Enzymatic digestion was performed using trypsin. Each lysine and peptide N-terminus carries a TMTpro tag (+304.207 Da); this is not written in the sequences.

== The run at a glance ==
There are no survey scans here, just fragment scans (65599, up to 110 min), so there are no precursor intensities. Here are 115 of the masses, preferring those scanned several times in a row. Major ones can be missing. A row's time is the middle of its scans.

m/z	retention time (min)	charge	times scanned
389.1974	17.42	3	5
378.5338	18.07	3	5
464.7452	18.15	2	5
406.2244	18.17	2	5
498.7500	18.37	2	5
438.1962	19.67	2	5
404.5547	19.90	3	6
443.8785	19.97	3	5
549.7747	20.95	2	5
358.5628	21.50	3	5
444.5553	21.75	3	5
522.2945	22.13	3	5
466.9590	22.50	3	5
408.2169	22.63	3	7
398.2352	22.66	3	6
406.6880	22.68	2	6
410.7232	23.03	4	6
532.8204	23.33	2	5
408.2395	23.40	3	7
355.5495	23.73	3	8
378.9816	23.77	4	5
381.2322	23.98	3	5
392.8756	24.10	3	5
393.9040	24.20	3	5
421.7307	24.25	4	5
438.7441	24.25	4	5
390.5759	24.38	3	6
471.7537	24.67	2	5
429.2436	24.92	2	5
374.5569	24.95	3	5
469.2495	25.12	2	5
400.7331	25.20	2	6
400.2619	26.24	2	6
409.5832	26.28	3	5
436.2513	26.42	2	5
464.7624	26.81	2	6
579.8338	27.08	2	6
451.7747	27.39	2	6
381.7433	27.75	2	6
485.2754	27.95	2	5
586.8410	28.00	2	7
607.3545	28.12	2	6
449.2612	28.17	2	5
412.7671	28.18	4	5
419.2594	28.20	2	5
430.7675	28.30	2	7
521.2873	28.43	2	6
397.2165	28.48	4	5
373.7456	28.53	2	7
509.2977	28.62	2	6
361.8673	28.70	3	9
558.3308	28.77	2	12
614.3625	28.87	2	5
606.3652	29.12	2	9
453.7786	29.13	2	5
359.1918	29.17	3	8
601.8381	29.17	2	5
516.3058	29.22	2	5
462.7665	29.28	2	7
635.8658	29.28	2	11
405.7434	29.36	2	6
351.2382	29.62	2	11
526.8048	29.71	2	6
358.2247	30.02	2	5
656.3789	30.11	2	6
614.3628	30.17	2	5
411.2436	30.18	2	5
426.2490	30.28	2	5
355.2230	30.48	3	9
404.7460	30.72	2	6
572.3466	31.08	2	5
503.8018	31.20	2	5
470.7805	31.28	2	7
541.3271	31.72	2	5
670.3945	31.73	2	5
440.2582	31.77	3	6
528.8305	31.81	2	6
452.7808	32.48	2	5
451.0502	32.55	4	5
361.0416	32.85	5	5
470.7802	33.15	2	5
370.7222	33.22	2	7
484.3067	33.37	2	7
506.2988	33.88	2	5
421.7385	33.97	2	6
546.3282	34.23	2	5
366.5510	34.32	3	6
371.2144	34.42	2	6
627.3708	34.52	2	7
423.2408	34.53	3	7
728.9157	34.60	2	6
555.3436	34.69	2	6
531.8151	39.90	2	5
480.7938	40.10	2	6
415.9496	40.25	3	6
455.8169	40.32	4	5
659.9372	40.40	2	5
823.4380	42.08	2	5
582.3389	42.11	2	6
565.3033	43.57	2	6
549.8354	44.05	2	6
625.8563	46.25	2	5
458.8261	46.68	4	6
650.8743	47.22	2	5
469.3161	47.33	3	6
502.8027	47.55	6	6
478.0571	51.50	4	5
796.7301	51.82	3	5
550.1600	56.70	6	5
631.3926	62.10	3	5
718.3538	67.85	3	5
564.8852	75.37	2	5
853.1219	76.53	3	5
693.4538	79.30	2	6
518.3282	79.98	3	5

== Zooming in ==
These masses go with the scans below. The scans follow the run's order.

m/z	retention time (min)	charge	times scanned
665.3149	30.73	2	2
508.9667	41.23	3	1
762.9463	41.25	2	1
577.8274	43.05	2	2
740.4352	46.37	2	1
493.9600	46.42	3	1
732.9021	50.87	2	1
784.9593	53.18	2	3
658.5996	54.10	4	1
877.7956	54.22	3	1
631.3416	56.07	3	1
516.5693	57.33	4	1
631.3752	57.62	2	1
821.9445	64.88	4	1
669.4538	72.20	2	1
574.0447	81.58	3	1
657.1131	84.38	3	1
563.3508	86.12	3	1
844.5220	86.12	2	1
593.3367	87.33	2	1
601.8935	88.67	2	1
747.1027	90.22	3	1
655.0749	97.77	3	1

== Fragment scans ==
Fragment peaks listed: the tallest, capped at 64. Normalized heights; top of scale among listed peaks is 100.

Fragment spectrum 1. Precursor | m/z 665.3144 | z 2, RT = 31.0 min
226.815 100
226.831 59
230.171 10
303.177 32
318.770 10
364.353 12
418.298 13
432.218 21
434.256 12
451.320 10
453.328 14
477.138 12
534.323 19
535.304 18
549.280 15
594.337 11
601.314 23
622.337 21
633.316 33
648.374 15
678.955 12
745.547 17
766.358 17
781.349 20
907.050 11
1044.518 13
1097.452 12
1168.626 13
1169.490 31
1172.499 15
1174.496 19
Peptide call: EDYADEQR
How sure: very likely, 95%
Fragment assignments: 303.177 y2, 432.218 y3, 434.256 b1, 549.280 b2, 781.349 y6

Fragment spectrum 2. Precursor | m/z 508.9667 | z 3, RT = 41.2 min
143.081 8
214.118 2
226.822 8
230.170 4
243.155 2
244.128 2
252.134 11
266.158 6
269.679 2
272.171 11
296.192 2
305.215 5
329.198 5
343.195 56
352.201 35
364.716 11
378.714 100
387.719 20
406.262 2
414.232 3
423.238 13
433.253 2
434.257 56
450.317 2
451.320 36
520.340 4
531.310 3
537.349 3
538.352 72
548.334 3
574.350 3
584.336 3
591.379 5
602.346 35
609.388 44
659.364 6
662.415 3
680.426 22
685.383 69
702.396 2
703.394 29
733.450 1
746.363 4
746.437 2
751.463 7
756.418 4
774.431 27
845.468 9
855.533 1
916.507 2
Peptide call: EPATAAAASK
How sure: near certain, 99%
Fragment assignments: 143.081 int AA, 214.118 int AAA, 244.128 int ATA, 269.679 y2^2+, 296.192 y3-H2O^2+, 305.215 cleaved tag, 406.262 a1, 434.257 b1, 451.320 y1, 520.340 y2-H2O, 531.310 b2, 538.352 y2, 574.350 a3, 584.336 b3-H2O, 591.379 y3-H2O, 602.346 b3, 609.388 y3, 662.415 y4-H2O, 680.426 y4, 685.383 b4-H2O, 703.394 b4, 733.450 y5-H2O, 746.437 a5, 751.463 y5, 756.418 b5-H2O, 774.431 b5, 845.468 b6, 916.507 b7

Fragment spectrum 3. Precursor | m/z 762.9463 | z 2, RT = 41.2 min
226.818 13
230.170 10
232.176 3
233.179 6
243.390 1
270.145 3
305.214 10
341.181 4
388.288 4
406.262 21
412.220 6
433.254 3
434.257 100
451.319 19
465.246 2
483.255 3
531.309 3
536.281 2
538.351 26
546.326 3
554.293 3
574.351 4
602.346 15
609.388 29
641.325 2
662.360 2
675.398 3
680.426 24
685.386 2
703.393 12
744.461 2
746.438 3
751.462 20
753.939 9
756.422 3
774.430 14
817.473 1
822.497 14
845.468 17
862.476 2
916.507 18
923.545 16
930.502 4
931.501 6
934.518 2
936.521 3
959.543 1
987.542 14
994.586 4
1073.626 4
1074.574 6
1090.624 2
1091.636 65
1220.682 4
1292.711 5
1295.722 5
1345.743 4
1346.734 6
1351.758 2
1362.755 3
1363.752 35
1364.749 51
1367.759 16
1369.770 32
The same neutral mass as scan 2, at another charge and at about the same time. Shared peaks include scan 2's b5, b6, b7, y1, y2, y3, y4 and y5.
Peptide call: EPATAAAASK
How sure: near certain, 99%
Fragment assignments: 270.145 int PAT, 305.214 cleaved tag, 341.181 int PATA, 406.262 a1, 412.220 int PATAA, 434.257 b1, 451.319 y1, 483.255 int PATAAA, 531.309 b2, 538.351 y2, 546.326 y9^2+, 574.351 a3, 602.346 b3, 609.388 y3, 675.398 a4, 680.426 y4, 685.386 b4-H2O, 703.393 b4, 746.438 a5, 751.462 y5, 753.939 precursor-H2O^2+, 756.422 b5-H2O, 774.430 b5, 817.473 a6, 822.497 y6, 845.468 b6, 916.507 b7, 923.545 y7, 959.543 a8, 987.542 b8, 994.586 y8, 1073.626 y9-H2O, 1074.574 b9, 1091.636 y9

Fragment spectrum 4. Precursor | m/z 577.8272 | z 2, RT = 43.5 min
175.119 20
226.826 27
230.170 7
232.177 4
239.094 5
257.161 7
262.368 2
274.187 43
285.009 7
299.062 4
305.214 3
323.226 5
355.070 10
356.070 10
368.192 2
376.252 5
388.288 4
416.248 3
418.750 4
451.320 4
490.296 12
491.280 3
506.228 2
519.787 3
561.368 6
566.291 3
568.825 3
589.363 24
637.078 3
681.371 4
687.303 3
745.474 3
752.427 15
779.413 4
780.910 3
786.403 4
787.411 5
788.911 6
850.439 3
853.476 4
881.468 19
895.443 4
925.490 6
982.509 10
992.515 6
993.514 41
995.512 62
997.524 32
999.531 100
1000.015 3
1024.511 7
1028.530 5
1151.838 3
Peptide call: ANVYEVR
How sure: near certain, 98%
Fragment assignments: 175.119 y1, 257.161 y2-NH3, 274.187 y2, 305.214 cleaved tag, 376.252 b1, 490.296 b2, 506.228 int NVYE, 561.368 a3, 566.291 y4, 568.825 precursor-H2O^2+, 589.363 b3, 752.427 b4, 853.476 a5, 881.468 b5

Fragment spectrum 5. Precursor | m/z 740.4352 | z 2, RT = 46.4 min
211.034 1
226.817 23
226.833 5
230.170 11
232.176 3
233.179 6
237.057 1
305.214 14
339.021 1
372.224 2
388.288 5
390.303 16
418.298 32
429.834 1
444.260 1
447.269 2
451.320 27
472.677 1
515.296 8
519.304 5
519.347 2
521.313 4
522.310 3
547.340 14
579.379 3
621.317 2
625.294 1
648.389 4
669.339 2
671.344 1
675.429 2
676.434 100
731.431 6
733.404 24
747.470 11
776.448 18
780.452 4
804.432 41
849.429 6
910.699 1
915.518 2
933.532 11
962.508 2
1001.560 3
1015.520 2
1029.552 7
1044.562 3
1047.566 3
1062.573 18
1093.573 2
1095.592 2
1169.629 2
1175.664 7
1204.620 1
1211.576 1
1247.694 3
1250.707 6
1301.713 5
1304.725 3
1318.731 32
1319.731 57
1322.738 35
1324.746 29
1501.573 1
Peptide call: IEEGAPQK
How sure: near certain, 99%
Fragment assignments: 305.214 cleaved tag, 390.303 a1, 418.298 b1, 451.320 y1, 519.347 a2, 547.340 b2, 579.379 y2, 648.389 a3, 676.434 y3, 731.431 precursor-H2O^2+, 733.404 b4, 747.470 y4, 915.518 y6-H2O, 933.532 y6, 1001.560 a7, 1029.552 b7, 1044.562 y7-H2O, 1062.573 y7
Likely also present: NSDLDINQHVNNTK [z=3] - 621.317 b3, 780.452 y4, 849.429 b5, 962.508 b6, 1204.620 b8

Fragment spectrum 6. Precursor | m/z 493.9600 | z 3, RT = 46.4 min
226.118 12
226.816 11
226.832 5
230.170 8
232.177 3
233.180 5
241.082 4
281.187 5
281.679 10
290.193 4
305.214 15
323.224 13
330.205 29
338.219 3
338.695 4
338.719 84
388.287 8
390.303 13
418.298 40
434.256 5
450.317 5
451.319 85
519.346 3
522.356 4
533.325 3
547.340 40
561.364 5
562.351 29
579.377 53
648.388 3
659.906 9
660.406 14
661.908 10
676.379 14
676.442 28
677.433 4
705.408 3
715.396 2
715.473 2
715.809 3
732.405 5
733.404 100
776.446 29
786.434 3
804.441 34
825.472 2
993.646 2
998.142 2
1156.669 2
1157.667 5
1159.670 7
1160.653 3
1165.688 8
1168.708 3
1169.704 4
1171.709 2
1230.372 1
Same neutral mass as scan 5, in a different charge state and at about the same time. Shared peaks include scan 5's b1, b2, b4, y1 and y2.
Peptide call: IEEGAPQK
How sure: near certain, 99%
Fragment assignments: 226.118 int PQ, 281.679 y2-NH3^2+, 290.193 y2^2+, 305.214 cleaved tag, 330.205 y3-NH3^2+, 338.719 y3^2+, 390.303 a1, 418.298 b1, 451.319 y1, 519.346 a2, 547.340 b2, 561.364 y2-H2O, 562.351 y2-NH3, 579.377 y2, 648.388 a3, 676.379 b3, 705.408 a4, 715.396 b4-H2O, 733.404 b4, 776.446 a5, 786.434 b5-H2O, 804.441 b5

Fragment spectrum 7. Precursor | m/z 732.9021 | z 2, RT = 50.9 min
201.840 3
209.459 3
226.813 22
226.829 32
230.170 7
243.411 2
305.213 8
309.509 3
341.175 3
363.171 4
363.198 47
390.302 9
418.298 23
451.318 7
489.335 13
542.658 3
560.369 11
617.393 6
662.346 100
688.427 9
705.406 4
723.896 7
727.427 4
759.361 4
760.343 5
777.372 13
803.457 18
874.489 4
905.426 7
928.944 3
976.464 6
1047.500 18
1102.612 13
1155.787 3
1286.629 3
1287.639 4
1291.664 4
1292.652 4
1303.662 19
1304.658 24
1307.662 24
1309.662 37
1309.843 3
Peptide call: LAAGAN[+0.9840]ALDTSR
How sure: near certain, 99%
Fragment assignments: 305.213 cleaved tag, 363.198 y3, 390.302 a1, 418.298 b1, 489.335 b2, 560.369 b3, 617.393 b4, 662.346 y6, 688.427 b5, 723.896 precursor-H2O^2+, 759.361 y7-H2O, 760.343 y7-NH3, 777.372 y7, 803.457 b6, 874.489 b7, 905.426 y9, 976.464 y10, 1047.500 y11, 1102.612 b9

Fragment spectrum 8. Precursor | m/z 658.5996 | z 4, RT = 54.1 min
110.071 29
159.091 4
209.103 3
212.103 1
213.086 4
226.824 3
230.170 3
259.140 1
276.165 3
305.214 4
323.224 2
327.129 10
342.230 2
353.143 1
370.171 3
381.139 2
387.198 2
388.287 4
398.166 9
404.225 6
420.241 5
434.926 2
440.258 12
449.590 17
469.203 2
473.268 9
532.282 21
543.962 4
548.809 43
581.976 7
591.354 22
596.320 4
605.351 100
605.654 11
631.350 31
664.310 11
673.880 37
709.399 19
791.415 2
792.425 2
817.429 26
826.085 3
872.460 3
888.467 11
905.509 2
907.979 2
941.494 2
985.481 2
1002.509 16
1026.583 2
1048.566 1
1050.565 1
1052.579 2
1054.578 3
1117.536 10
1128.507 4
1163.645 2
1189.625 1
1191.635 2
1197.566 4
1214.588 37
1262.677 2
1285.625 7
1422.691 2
Peptide call: DEDKLHAPDNAWVQQTR
How sure: near certain, 99%
Fragment assignments: 110.071 imm(H), 159.091 imm(W), 209.103 int HA, 213.086 int PD, 259.140 y2-NH3, 276.165 y2, 305.214 cleaved tag, 327.129 int PDN, 387.198 y3-NH3, 398.166 int APDN, 404.225 y3, 420.241 b1, 449.590 b6^3+, 473.268 b7^3+, 532.282 y4, 543.962 b9^3+, 548.809 b4^2+, 581.976 b10^3+, 605.351 b5^2+, 605.654 b11^3+, 631.350 y5, 664.310 b3, 673.880 b6^2+, 709.399 b7^2+, 817.429 y6, 872.460 b10^2+, 888.467 y7, 907.979 b11^2+, 985.481 y8-NH3, 1002.509 y8, 1117.536 y9, 1197.566 y10-NH3, 1214.588 y10, 1285.625 y11, 1422.691 y12

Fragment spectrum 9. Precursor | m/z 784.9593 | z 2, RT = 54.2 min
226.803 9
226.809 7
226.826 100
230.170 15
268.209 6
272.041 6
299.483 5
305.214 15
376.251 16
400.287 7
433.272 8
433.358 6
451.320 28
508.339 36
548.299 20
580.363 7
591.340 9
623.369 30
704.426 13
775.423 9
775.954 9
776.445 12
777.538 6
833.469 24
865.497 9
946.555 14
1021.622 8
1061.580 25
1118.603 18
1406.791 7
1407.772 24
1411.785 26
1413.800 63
Peptide call: ASQIEIN[+0.9840]GK
How sure: near certain, 99%
Fragment assignments: 305.214 cleaved tag, 376.251 b1, 451.320 y1, 508.339 y2, 591.340 b3, 623.369 y3, 704.426 b4, 775.954 precursor-H2O^2+, 776.445 precursor-NH3^2+, 833.469 b5, 865.497 y5, 946.555 b6, 1061.580 b7, 1118.603 b8

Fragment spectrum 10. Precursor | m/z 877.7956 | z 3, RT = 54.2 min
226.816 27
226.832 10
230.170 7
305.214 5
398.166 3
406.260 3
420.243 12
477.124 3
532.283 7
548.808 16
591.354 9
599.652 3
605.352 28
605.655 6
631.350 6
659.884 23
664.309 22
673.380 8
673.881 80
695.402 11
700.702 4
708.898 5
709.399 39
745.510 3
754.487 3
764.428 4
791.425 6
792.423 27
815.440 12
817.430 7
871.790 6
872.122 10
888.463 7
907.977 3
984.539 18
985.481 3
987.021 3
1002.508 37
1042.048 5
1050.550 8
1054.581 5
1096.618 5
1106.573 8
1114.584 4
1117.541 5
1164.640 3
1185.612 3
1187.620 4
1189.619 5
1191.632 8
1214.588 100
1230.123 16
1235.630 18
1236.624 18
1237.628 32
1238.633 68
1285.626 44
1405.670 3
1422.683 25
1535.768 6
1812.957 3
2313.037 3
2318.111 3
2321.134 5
The same neutral mass as scan 8, at another charge and at about the same time. Recurring here: scan 8's y5, y6, y7, y8, y9, y10, y11 and y12.
Peptide call: DEDKLHAPDNAWVQQTR
How sure: near certain, 99%
Fragment assignments: 305.214 cleaved tag, 398.166 int APDN, 420.243 b1, 532.283 y4, 548.808 b4^2+, 605.352 b5^2+, 631.350 y5, 664.309 b3, 673.881 b6^2+, 709.399 b7^2+, 754.487 int KLHA, 815.440 b9^2+, 817.430 y6, 871.790 precursor-H2O^3+, 872.122 precursor-NH3^3+, 888.463 y7, 907.977 b11^2+, 984.539 y14^2+, 985.481 y8-NH3, 1002.508 y8, 1042.048 y15^2+, 1050.550 b13^2+, 1096.618 b4, 1106.573 y16^2+, 1114.584 b14^2+, 1117.541 y9, 1214.588 y10, 1285.626 y11, 1405.670 y12-NH3, 1422.683 y12, 1535.768 y13

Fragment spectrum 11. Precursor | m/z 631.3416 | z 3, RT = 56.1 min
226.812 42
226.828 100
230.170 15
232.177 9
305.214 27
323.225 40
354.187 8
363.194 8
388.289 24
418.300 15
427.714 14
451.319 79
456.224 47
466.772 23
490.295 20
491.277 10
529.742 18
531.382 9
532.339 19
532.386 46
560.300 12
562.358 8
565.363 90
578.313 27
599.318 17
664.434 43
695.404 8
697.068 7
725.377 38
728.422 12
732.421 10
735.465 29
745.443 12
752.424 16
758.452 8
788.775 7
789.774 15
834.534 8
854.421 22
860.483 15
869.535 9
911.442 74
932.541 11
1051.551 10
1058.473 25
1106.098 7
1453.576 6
Peptide call: GESFEGM[+15.9949]VAVNK
How sure: near certain, 99%
Fragment assignments: 305.214 cleaved tag, 451.319 y1, 491.277 b2, 560.300 b3-H2O, 565.363 y2, 578.313 b3, 664.434 y3, 725.377 b4, 735.465 y4, 834.534 y5, 854.421 b5, 911.442 b6, 1058.473 b7

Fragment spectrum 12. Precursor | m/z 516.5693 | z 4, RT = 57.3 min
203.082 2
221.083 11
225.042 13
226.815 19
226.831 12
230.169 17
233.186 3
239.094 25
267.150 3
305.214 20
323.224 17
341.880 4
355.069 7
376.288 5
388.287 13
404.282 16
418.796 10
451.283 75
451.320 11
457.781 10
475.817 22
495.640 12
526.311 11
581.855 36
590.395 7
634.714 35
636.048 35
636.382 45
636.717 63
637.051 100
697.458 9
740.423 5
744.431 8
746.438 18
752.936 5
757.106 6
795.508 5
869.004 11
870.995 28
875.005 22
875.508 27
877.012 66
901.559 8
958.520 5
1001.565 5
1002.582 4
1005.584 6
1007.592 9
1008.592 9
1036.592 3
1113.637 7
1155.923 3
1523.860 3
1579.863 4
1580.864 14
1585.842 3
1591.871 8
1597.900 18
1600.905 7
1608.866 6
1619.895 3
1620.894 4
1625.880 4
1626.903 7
Peptide call: VKNPDFFKR
How sure: very likely, 90%
Fragment assignments: 305.214 cleaved tag, 376.288 a1, 404.282 b1, 418.796 b2^2+, 451.283 y4^2+, 475.817 b3^2+, 581.855 b5^2+, 590.395 y2-NH3, 901.559 y4, 1113.637 y6

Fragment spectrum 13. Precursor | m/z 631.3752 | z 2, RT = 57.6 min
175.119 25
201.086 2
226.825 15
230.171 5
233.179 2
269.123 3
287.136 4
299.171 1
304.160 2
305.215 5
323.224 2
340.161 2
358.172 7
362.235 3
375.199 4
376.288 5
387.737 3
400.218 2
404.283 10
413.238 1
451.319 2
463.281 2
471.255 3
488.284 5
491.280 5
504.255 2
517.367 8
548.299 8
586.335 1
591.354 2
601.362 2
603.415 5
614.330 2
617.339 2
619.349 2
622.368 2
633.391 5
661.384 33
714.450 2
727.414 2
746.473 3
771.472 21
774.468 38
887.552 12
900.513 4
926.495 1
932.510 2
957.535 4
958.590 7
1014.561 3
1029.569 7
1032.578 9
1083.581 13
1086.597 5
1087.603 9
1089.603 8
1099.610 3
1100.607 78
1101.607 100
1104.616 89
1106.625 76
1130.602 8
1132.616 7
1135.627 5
Peptide call: GEGLIIAER
How sure: near certain, 99%
Fragment assignments: 175.119 y1, 287.136 y2-NH3, 304.160 y2, 305.215 cleaved tag, 358.172 y3-NH3, 362.235 b1, 375.199 y3, 413.238 int EGLI, 463.281 a2, 471.255 y4-NH3, 488.284 y4, 491.280 b2, 548.299 b3, 601.362 y5, 622.368 precursor-H2O^2+, 633.391 a4, 661.384 b4, 714.450 y6, 746.473 a5, 771.472 y7, 774.468 b5, 887.552 b6, 900.513 y8, 958.590 b7

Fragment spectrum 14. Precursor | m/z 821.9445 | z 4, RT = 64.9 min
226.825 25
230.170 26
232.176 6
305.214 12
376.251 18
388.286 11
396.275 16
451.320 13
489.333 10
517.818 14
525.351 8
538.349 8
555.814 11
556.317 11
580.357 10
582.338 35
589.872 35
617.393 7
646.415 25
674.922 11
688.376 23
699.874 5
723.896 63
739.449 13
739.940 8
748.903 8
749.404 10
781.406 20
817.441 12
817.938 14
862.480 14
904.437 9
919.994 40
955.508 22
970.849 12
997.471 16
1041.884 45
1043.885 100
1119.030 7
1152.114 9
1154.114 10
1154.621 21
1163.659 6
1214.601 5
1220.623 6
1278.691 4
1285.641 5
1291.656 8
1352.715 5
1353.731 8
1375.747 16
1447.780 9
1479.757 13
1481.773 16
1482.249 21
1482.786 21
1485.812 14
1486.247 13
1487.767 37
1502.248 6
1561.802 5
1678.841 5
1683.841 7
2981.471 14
Peptide call: AIQKELGEMDDAPDENEALKR
How sure: near certain, 99%
Fragment assignments: 305.214 cleaved tag, 376.251 b1, 396.275 y4^2+, 489.333 b2, 517.818 y6^2+, 525.351 b4^2+, 582.338 y7^2+, 589.872 b5^2+, 617.393 b3, 646.415 b6^2+, 674.922 b7^2+, 688.376 y9^2+, 723.896 y10^2+, 739.449 b8^2+, 781.406 y11^2+, 817.441 precursor-H2O^4+, 862.480 b10^2+, 904.437 y13^2+, 919.994 b11^2+, 955.508 b12^2+, 997.471 y15^2+, 1163.659 y7, 1278.691 y8, 1375.747 y9, 1561.802 y11

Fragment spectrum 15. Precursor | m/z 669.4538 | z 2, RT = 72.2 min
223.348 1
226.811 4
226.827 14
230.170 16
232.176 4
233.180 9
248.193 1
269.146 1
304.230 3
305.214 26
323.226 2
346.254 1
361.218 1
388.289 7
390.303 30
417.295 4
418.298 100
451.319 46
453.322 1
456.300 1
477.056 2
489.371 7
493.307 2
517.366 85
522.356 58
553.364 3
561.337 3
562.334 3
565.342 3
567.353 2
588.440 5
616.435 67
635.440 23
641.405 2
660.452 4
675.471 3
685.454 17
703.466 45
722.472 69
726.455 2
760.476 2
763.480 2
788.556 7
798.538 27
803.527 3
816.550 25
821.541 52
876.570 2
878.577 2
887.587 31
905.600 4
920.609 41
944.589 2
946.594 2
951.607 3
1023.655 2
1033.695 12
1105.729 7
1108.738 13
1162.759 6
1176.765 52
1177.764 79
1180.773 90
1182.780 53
Peptide call: LVVSIAK
How sure: near certain, 99%
Fragment assignments: 305.214 cleaved tag, 390.303 a1, 418.298 b1, 451.319 y1, 489.371 a2, 517.366 b2, 522.356 y2, 588.440 a3, 616.435 b3, 635.440 y3, 660.452 precursor-H2O^2+, 675.471 a4, 685.454 b4-H2O, 703.466 b4, 722.472 y4, 788.556 a5, 798.538 b5-H2O, 803.527 y5-H2O, 816.550 b5, 821.541 y5, 887.587 b6, 920.609 y6

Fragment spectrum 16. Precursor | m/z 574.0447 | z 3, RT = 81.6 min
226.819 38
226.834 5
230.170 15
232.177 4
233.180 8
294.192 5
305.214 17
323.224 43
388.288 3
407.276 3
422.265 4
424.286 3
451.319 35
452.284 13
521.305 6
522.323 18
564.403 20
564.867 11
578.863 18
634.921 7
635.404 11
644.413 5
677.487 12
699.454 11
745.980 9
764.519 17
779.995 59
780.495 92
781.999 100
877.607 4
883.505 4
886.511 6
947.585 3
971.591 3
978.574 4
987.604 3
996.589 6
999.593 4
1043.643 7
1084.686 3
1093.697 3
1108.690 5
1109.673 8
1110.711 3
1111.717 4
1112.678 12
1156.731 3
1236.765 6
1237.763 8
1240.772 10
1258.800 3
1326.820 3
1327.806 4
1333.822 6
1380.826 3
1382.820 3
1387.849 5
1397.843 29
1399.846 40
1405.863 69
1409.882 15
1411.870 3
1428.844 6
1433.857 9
Peptide call: AVRRAANIIK
How sure: toss-up, 40%
Fragment assignments: 305.214 cleaved tag, 451.319 y1, 522.323 b7^2+, 564.403 y2, 578.863 b8^2+, 635.404 b9^2+, 677.487 y3, 1043.643 b7, 1156.731 b8

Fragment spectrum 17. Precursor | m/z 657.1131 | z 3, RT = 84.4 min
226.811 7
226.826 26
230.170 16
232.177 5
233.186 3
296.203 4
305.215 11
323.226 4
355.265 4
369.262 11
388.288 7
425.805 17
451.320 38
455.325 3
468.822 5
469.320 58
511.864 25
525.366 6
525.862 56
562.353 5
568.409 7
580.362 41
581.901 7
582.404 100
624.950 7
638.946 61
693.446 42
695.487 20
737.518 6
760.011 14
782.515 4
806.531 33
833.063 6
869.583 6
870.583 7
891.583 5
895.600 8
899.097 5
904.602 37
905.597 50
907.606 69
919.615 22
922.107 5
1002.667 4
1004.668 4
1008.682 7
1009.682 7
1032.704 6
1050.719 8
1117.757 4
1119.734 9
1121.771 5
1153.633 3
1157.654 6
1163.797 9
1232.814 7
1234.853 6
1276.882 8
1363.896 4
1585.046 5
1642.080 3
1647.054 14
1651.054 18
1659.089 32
Peptide call: KLSILLLEK
How sure: near certain, 99%
Fragment assignments: 305.215 cleaved tag, 369.262 b1^2+, 425.805 b2^2+, 451.320 y1, 469.320 b3^2+, 525.862 b4^2+, 562.353 y2-H2O, 580.362 y2, 582.404 b5^2+, 638.946 b6^2+, 693.446 y3, 695.487 b7^2+, 737.518 b1, 760.011 b8^2+, 806.531 y4, 919.615 y5, 1032.704 y6, 1050.719 b4, 1119.734 y7, 1163.797 b5, 1232.814 y8, 1276.882 b6

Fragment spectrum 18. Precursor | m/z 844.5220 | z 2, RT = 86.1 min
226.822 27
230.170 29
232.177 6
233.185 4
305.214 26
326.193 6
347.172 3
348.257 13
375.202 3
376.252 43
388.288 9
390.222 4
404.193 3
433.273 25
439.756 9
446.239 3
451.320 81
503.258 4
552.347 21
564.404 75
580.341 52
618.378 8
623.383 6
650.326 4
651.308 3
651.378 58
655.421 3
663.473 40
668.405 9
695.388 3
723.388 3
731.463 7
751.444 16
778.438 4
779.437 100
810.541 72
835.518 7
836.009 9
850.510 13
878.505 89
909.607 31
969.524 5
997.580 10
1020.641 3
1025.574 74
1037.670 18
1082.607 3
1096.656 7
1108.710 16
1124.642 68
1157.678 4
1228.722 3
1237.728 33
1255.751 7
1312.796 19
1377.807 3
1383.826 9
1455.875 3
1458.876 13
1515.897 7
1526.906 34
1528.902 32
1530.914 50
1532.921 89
Peptide call: AGFAQVFVLK
How sure: near certain, 99%
Fragment assignments: 305.214 cleaved tag, 347.172 int FAQ, 348.257 a1, 375.202 int QVF, 376.252 b1, 404.193 int GFAQ, 433.273 b2, 446.239 int FAQV, 451.320 y1, 552.347 a3, 564.404 y2, 580.341 b3, 623.383 a4, 651.378 b4, 663.473 y3, 751.444 a5, 779.437 b5, 810.541 y4, 835.518 precursor-H2O^2+, 836.009 precursor-NH3^2+, 850.510 a6, 878.505 b6, 909.607 y5, 997.580 a7, 1020.641 y6-NH3, 1025.574 b7, 1037.670 y6, 1108.710 y7, 1124.642 b8, 1237.728 b9, 1312.796 y9

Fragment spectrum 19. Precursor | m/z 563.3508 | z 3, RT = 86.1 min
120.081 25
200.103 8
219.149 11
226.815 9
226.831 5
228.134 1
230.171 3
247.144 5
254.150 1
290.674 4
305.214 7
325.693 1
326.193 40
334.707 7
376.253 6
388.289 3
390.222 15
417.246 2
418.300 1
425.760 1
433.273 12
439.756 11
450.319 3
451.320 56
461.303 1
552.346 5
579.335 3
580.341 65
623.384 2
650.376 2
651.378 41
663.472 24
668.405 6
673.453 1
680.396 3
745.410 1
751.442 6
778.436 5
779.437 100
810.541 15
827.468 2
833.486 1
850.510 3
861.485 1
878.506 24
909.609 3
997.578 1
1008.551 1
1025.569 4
The same neutral mass as scan 18, in a different charge state and at about the same time. Shared peaks include that scan's b4, b5, b6, b7, y1, y3, y4 and y5.
Peptide call: AGFAQVFVLK
How sure: near certain, 99%
Fragment assignments: 120.081 imm(F), 200.103 int AQ, 219.149 int VF-CO, 228.134 int QV, 247.144 int VF, 305.214 cleaved tag, 376.253 b1, 433.273 b2, 451.320 y1, 552.346 a3, 580.341 b3, 623.384 a4, 651.378 b4, 663.472 y3, 751.442 a5, 779.437 b5, 810.541 y4, 850.510 a6, 861.485 b6-NH3, 878.506 b6, 909.609 y5, 997.578 a7, 1008.551 b7-NH3, 1025.569 b7

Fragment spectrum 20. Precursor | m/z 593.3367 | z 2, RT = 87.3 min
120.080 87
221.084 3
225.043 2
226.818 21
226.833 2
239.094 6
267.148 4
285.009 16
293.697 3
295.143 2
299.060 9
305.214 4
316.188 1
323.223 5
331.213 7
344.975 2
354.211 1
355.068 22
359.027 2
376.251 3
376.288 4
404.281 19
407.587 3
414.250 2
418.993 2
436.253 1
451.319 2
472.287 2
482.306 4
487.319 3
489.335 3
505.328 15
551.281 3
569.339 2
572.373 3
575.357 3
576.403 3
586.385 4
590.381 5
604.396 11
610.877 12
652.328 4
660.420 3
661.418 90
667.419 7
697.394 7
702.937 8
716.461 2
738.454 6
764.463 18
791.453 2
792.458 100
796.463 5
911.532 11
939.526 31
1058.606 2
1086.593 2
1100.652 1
Peptide call: no reliable match

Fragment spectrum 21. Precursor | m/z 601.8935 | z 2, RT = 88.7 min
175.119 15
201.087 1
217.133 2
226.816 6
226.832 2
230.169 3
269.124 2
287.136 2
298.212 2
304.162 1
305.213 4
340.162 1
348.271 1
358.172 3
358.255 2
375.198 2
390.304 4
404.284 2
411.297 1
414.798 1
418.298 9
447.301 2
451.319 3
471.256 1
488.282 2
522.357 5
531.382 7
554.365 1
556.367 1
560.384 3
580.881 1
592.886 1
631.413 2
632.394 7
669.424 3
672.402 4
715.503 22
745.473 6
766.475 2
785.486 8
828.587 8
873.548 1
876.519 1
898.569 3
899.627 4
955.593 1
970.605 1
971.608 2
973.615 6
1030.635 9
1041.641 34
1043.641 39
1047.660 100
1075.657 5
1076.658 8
Peptide call: LLALLAER
How sure: near certain, 99%
Fragment assignments: 175.119 y1, 287.136 y2-NH3, 298.212 int LAL, 304.162 y2, 305.213 cleaved tag, 358.172 y3-NH3, 375.198 y3, 390.304 a1, 411.297 int LALL, 418.298 b1, 471.256 y4-NH3, 488.282 y4, 531.382 b2, 592.886 precursor-H2O^2+, 672.402 y6, 715.503 b4, 785.486 y7, 828.587 b5, 899.627 b6

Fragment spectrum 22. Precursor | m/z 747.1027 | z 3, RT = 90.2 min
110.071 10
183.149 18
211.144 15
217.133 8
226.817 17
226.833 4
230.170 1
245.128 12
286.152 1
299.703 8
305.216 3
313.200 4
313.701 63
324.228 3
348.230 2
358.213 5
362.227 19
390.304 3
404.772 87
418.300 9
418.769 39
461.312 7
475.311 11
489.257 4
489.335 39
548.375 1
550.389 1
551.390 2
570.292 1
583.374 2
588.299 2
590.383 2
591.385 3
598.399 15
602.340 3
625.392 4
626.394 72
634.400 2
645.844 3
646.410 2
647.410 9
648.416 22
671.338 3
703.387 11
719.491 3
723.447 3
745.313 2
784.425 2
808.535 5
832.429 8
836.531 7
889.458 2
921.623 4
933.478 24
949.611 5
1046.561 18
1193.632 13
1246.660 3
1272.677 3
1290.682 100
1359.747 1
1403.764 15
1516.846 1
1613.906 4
Peptide call: LAHPIIPFITETIWQR
How sure: near certain, 99%
Fragment assignments: 110.071 imm(H), 183.149 int PI-CO, 211.144 int PI, 217.133 int PF-CO, 245.128 int PF, 286.152 y2-NH3, 305.216 cleaved tag, 313.701 b3^2+, 324.228 int PII, 358.213 int IPF, 362.227 b4^2+, 390.304 a1, 418.300 b1, 418.769 b5^2+, 475.311 b6^2+, 489.257 y3, 489.335 b2, 588.299 int PFITE, 598.399 a3, 602.340 y4, 626.394 b3, 645.844 y10^2+, 703.387 y5, 723.447 b4, 808.535 a5, 832.429 y6, 836.531 b5, 921.623 a6, 933.478 y7, 949.611 b6, 1046.561 y8, 1193.632 y9, 1272.677 y10-H2O, 1290.682 y10, 1403.764 y11, 1516.846 y12, 1613.906 y13

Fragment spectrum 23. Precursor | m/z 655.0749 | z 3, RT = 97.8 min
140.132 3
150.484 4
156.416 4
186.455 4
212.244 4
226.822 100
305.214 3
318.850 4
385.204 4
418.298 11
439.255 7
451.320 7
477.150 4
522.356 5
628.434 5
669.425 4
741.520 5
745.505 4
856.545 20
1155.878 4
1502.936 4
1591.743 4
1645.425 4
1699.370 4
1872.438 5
Peptide call: LPLLDPLLDFAK
How sure: near certain, 98%
Fragment assignments: 305.214 cleaved tag, 418.298 b1, 439.255 int PLLD, 451.320 y1, 522.356 y2, 628.434 b3, 669.425 y3, 741.520 b4, 856.545 b5

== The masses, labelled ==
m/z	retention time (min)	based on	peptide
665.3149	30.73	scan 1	EDYADEQR
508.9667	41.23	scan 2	EPATAAAASK
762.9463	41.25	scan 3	EPATAAAASK
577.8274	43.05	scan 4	ANVYEVR
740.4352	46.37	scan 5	IEEGAPQK
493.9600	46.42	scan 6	IEEGAPQK
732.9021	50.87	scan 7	LAAGAN[+0.9840]ALDTSR
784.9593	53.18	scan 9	ASQIEIN[+0.9840]GK
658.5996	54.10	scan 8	DEDKLHAPDNAWVQQTR
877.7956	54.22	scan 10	DEDKLHAPDNAWVQQTR
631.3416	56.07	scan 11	GESFEGM[+15.9949]VAVNK
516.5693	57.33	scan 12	VKNPDFFKR
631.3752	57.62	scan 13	GEGLIIAER
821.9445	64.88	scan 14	AIQKELGEMDDAPDENEALKR
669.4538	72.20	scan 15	LVVSIAK
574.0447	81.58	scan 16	AVRRAANIIK (only a guess)
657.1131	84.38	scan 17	KLSILLLEK
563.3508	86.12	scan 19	AGFAQVFVLK
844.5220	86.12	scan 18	AGFAQVFVLK
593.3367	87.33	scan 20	unassigned
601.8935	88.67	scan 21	LLALLAER
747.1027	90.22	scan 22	LAHPIIPFITETIWQR
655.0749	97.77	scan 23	LPLLDPLLDFAK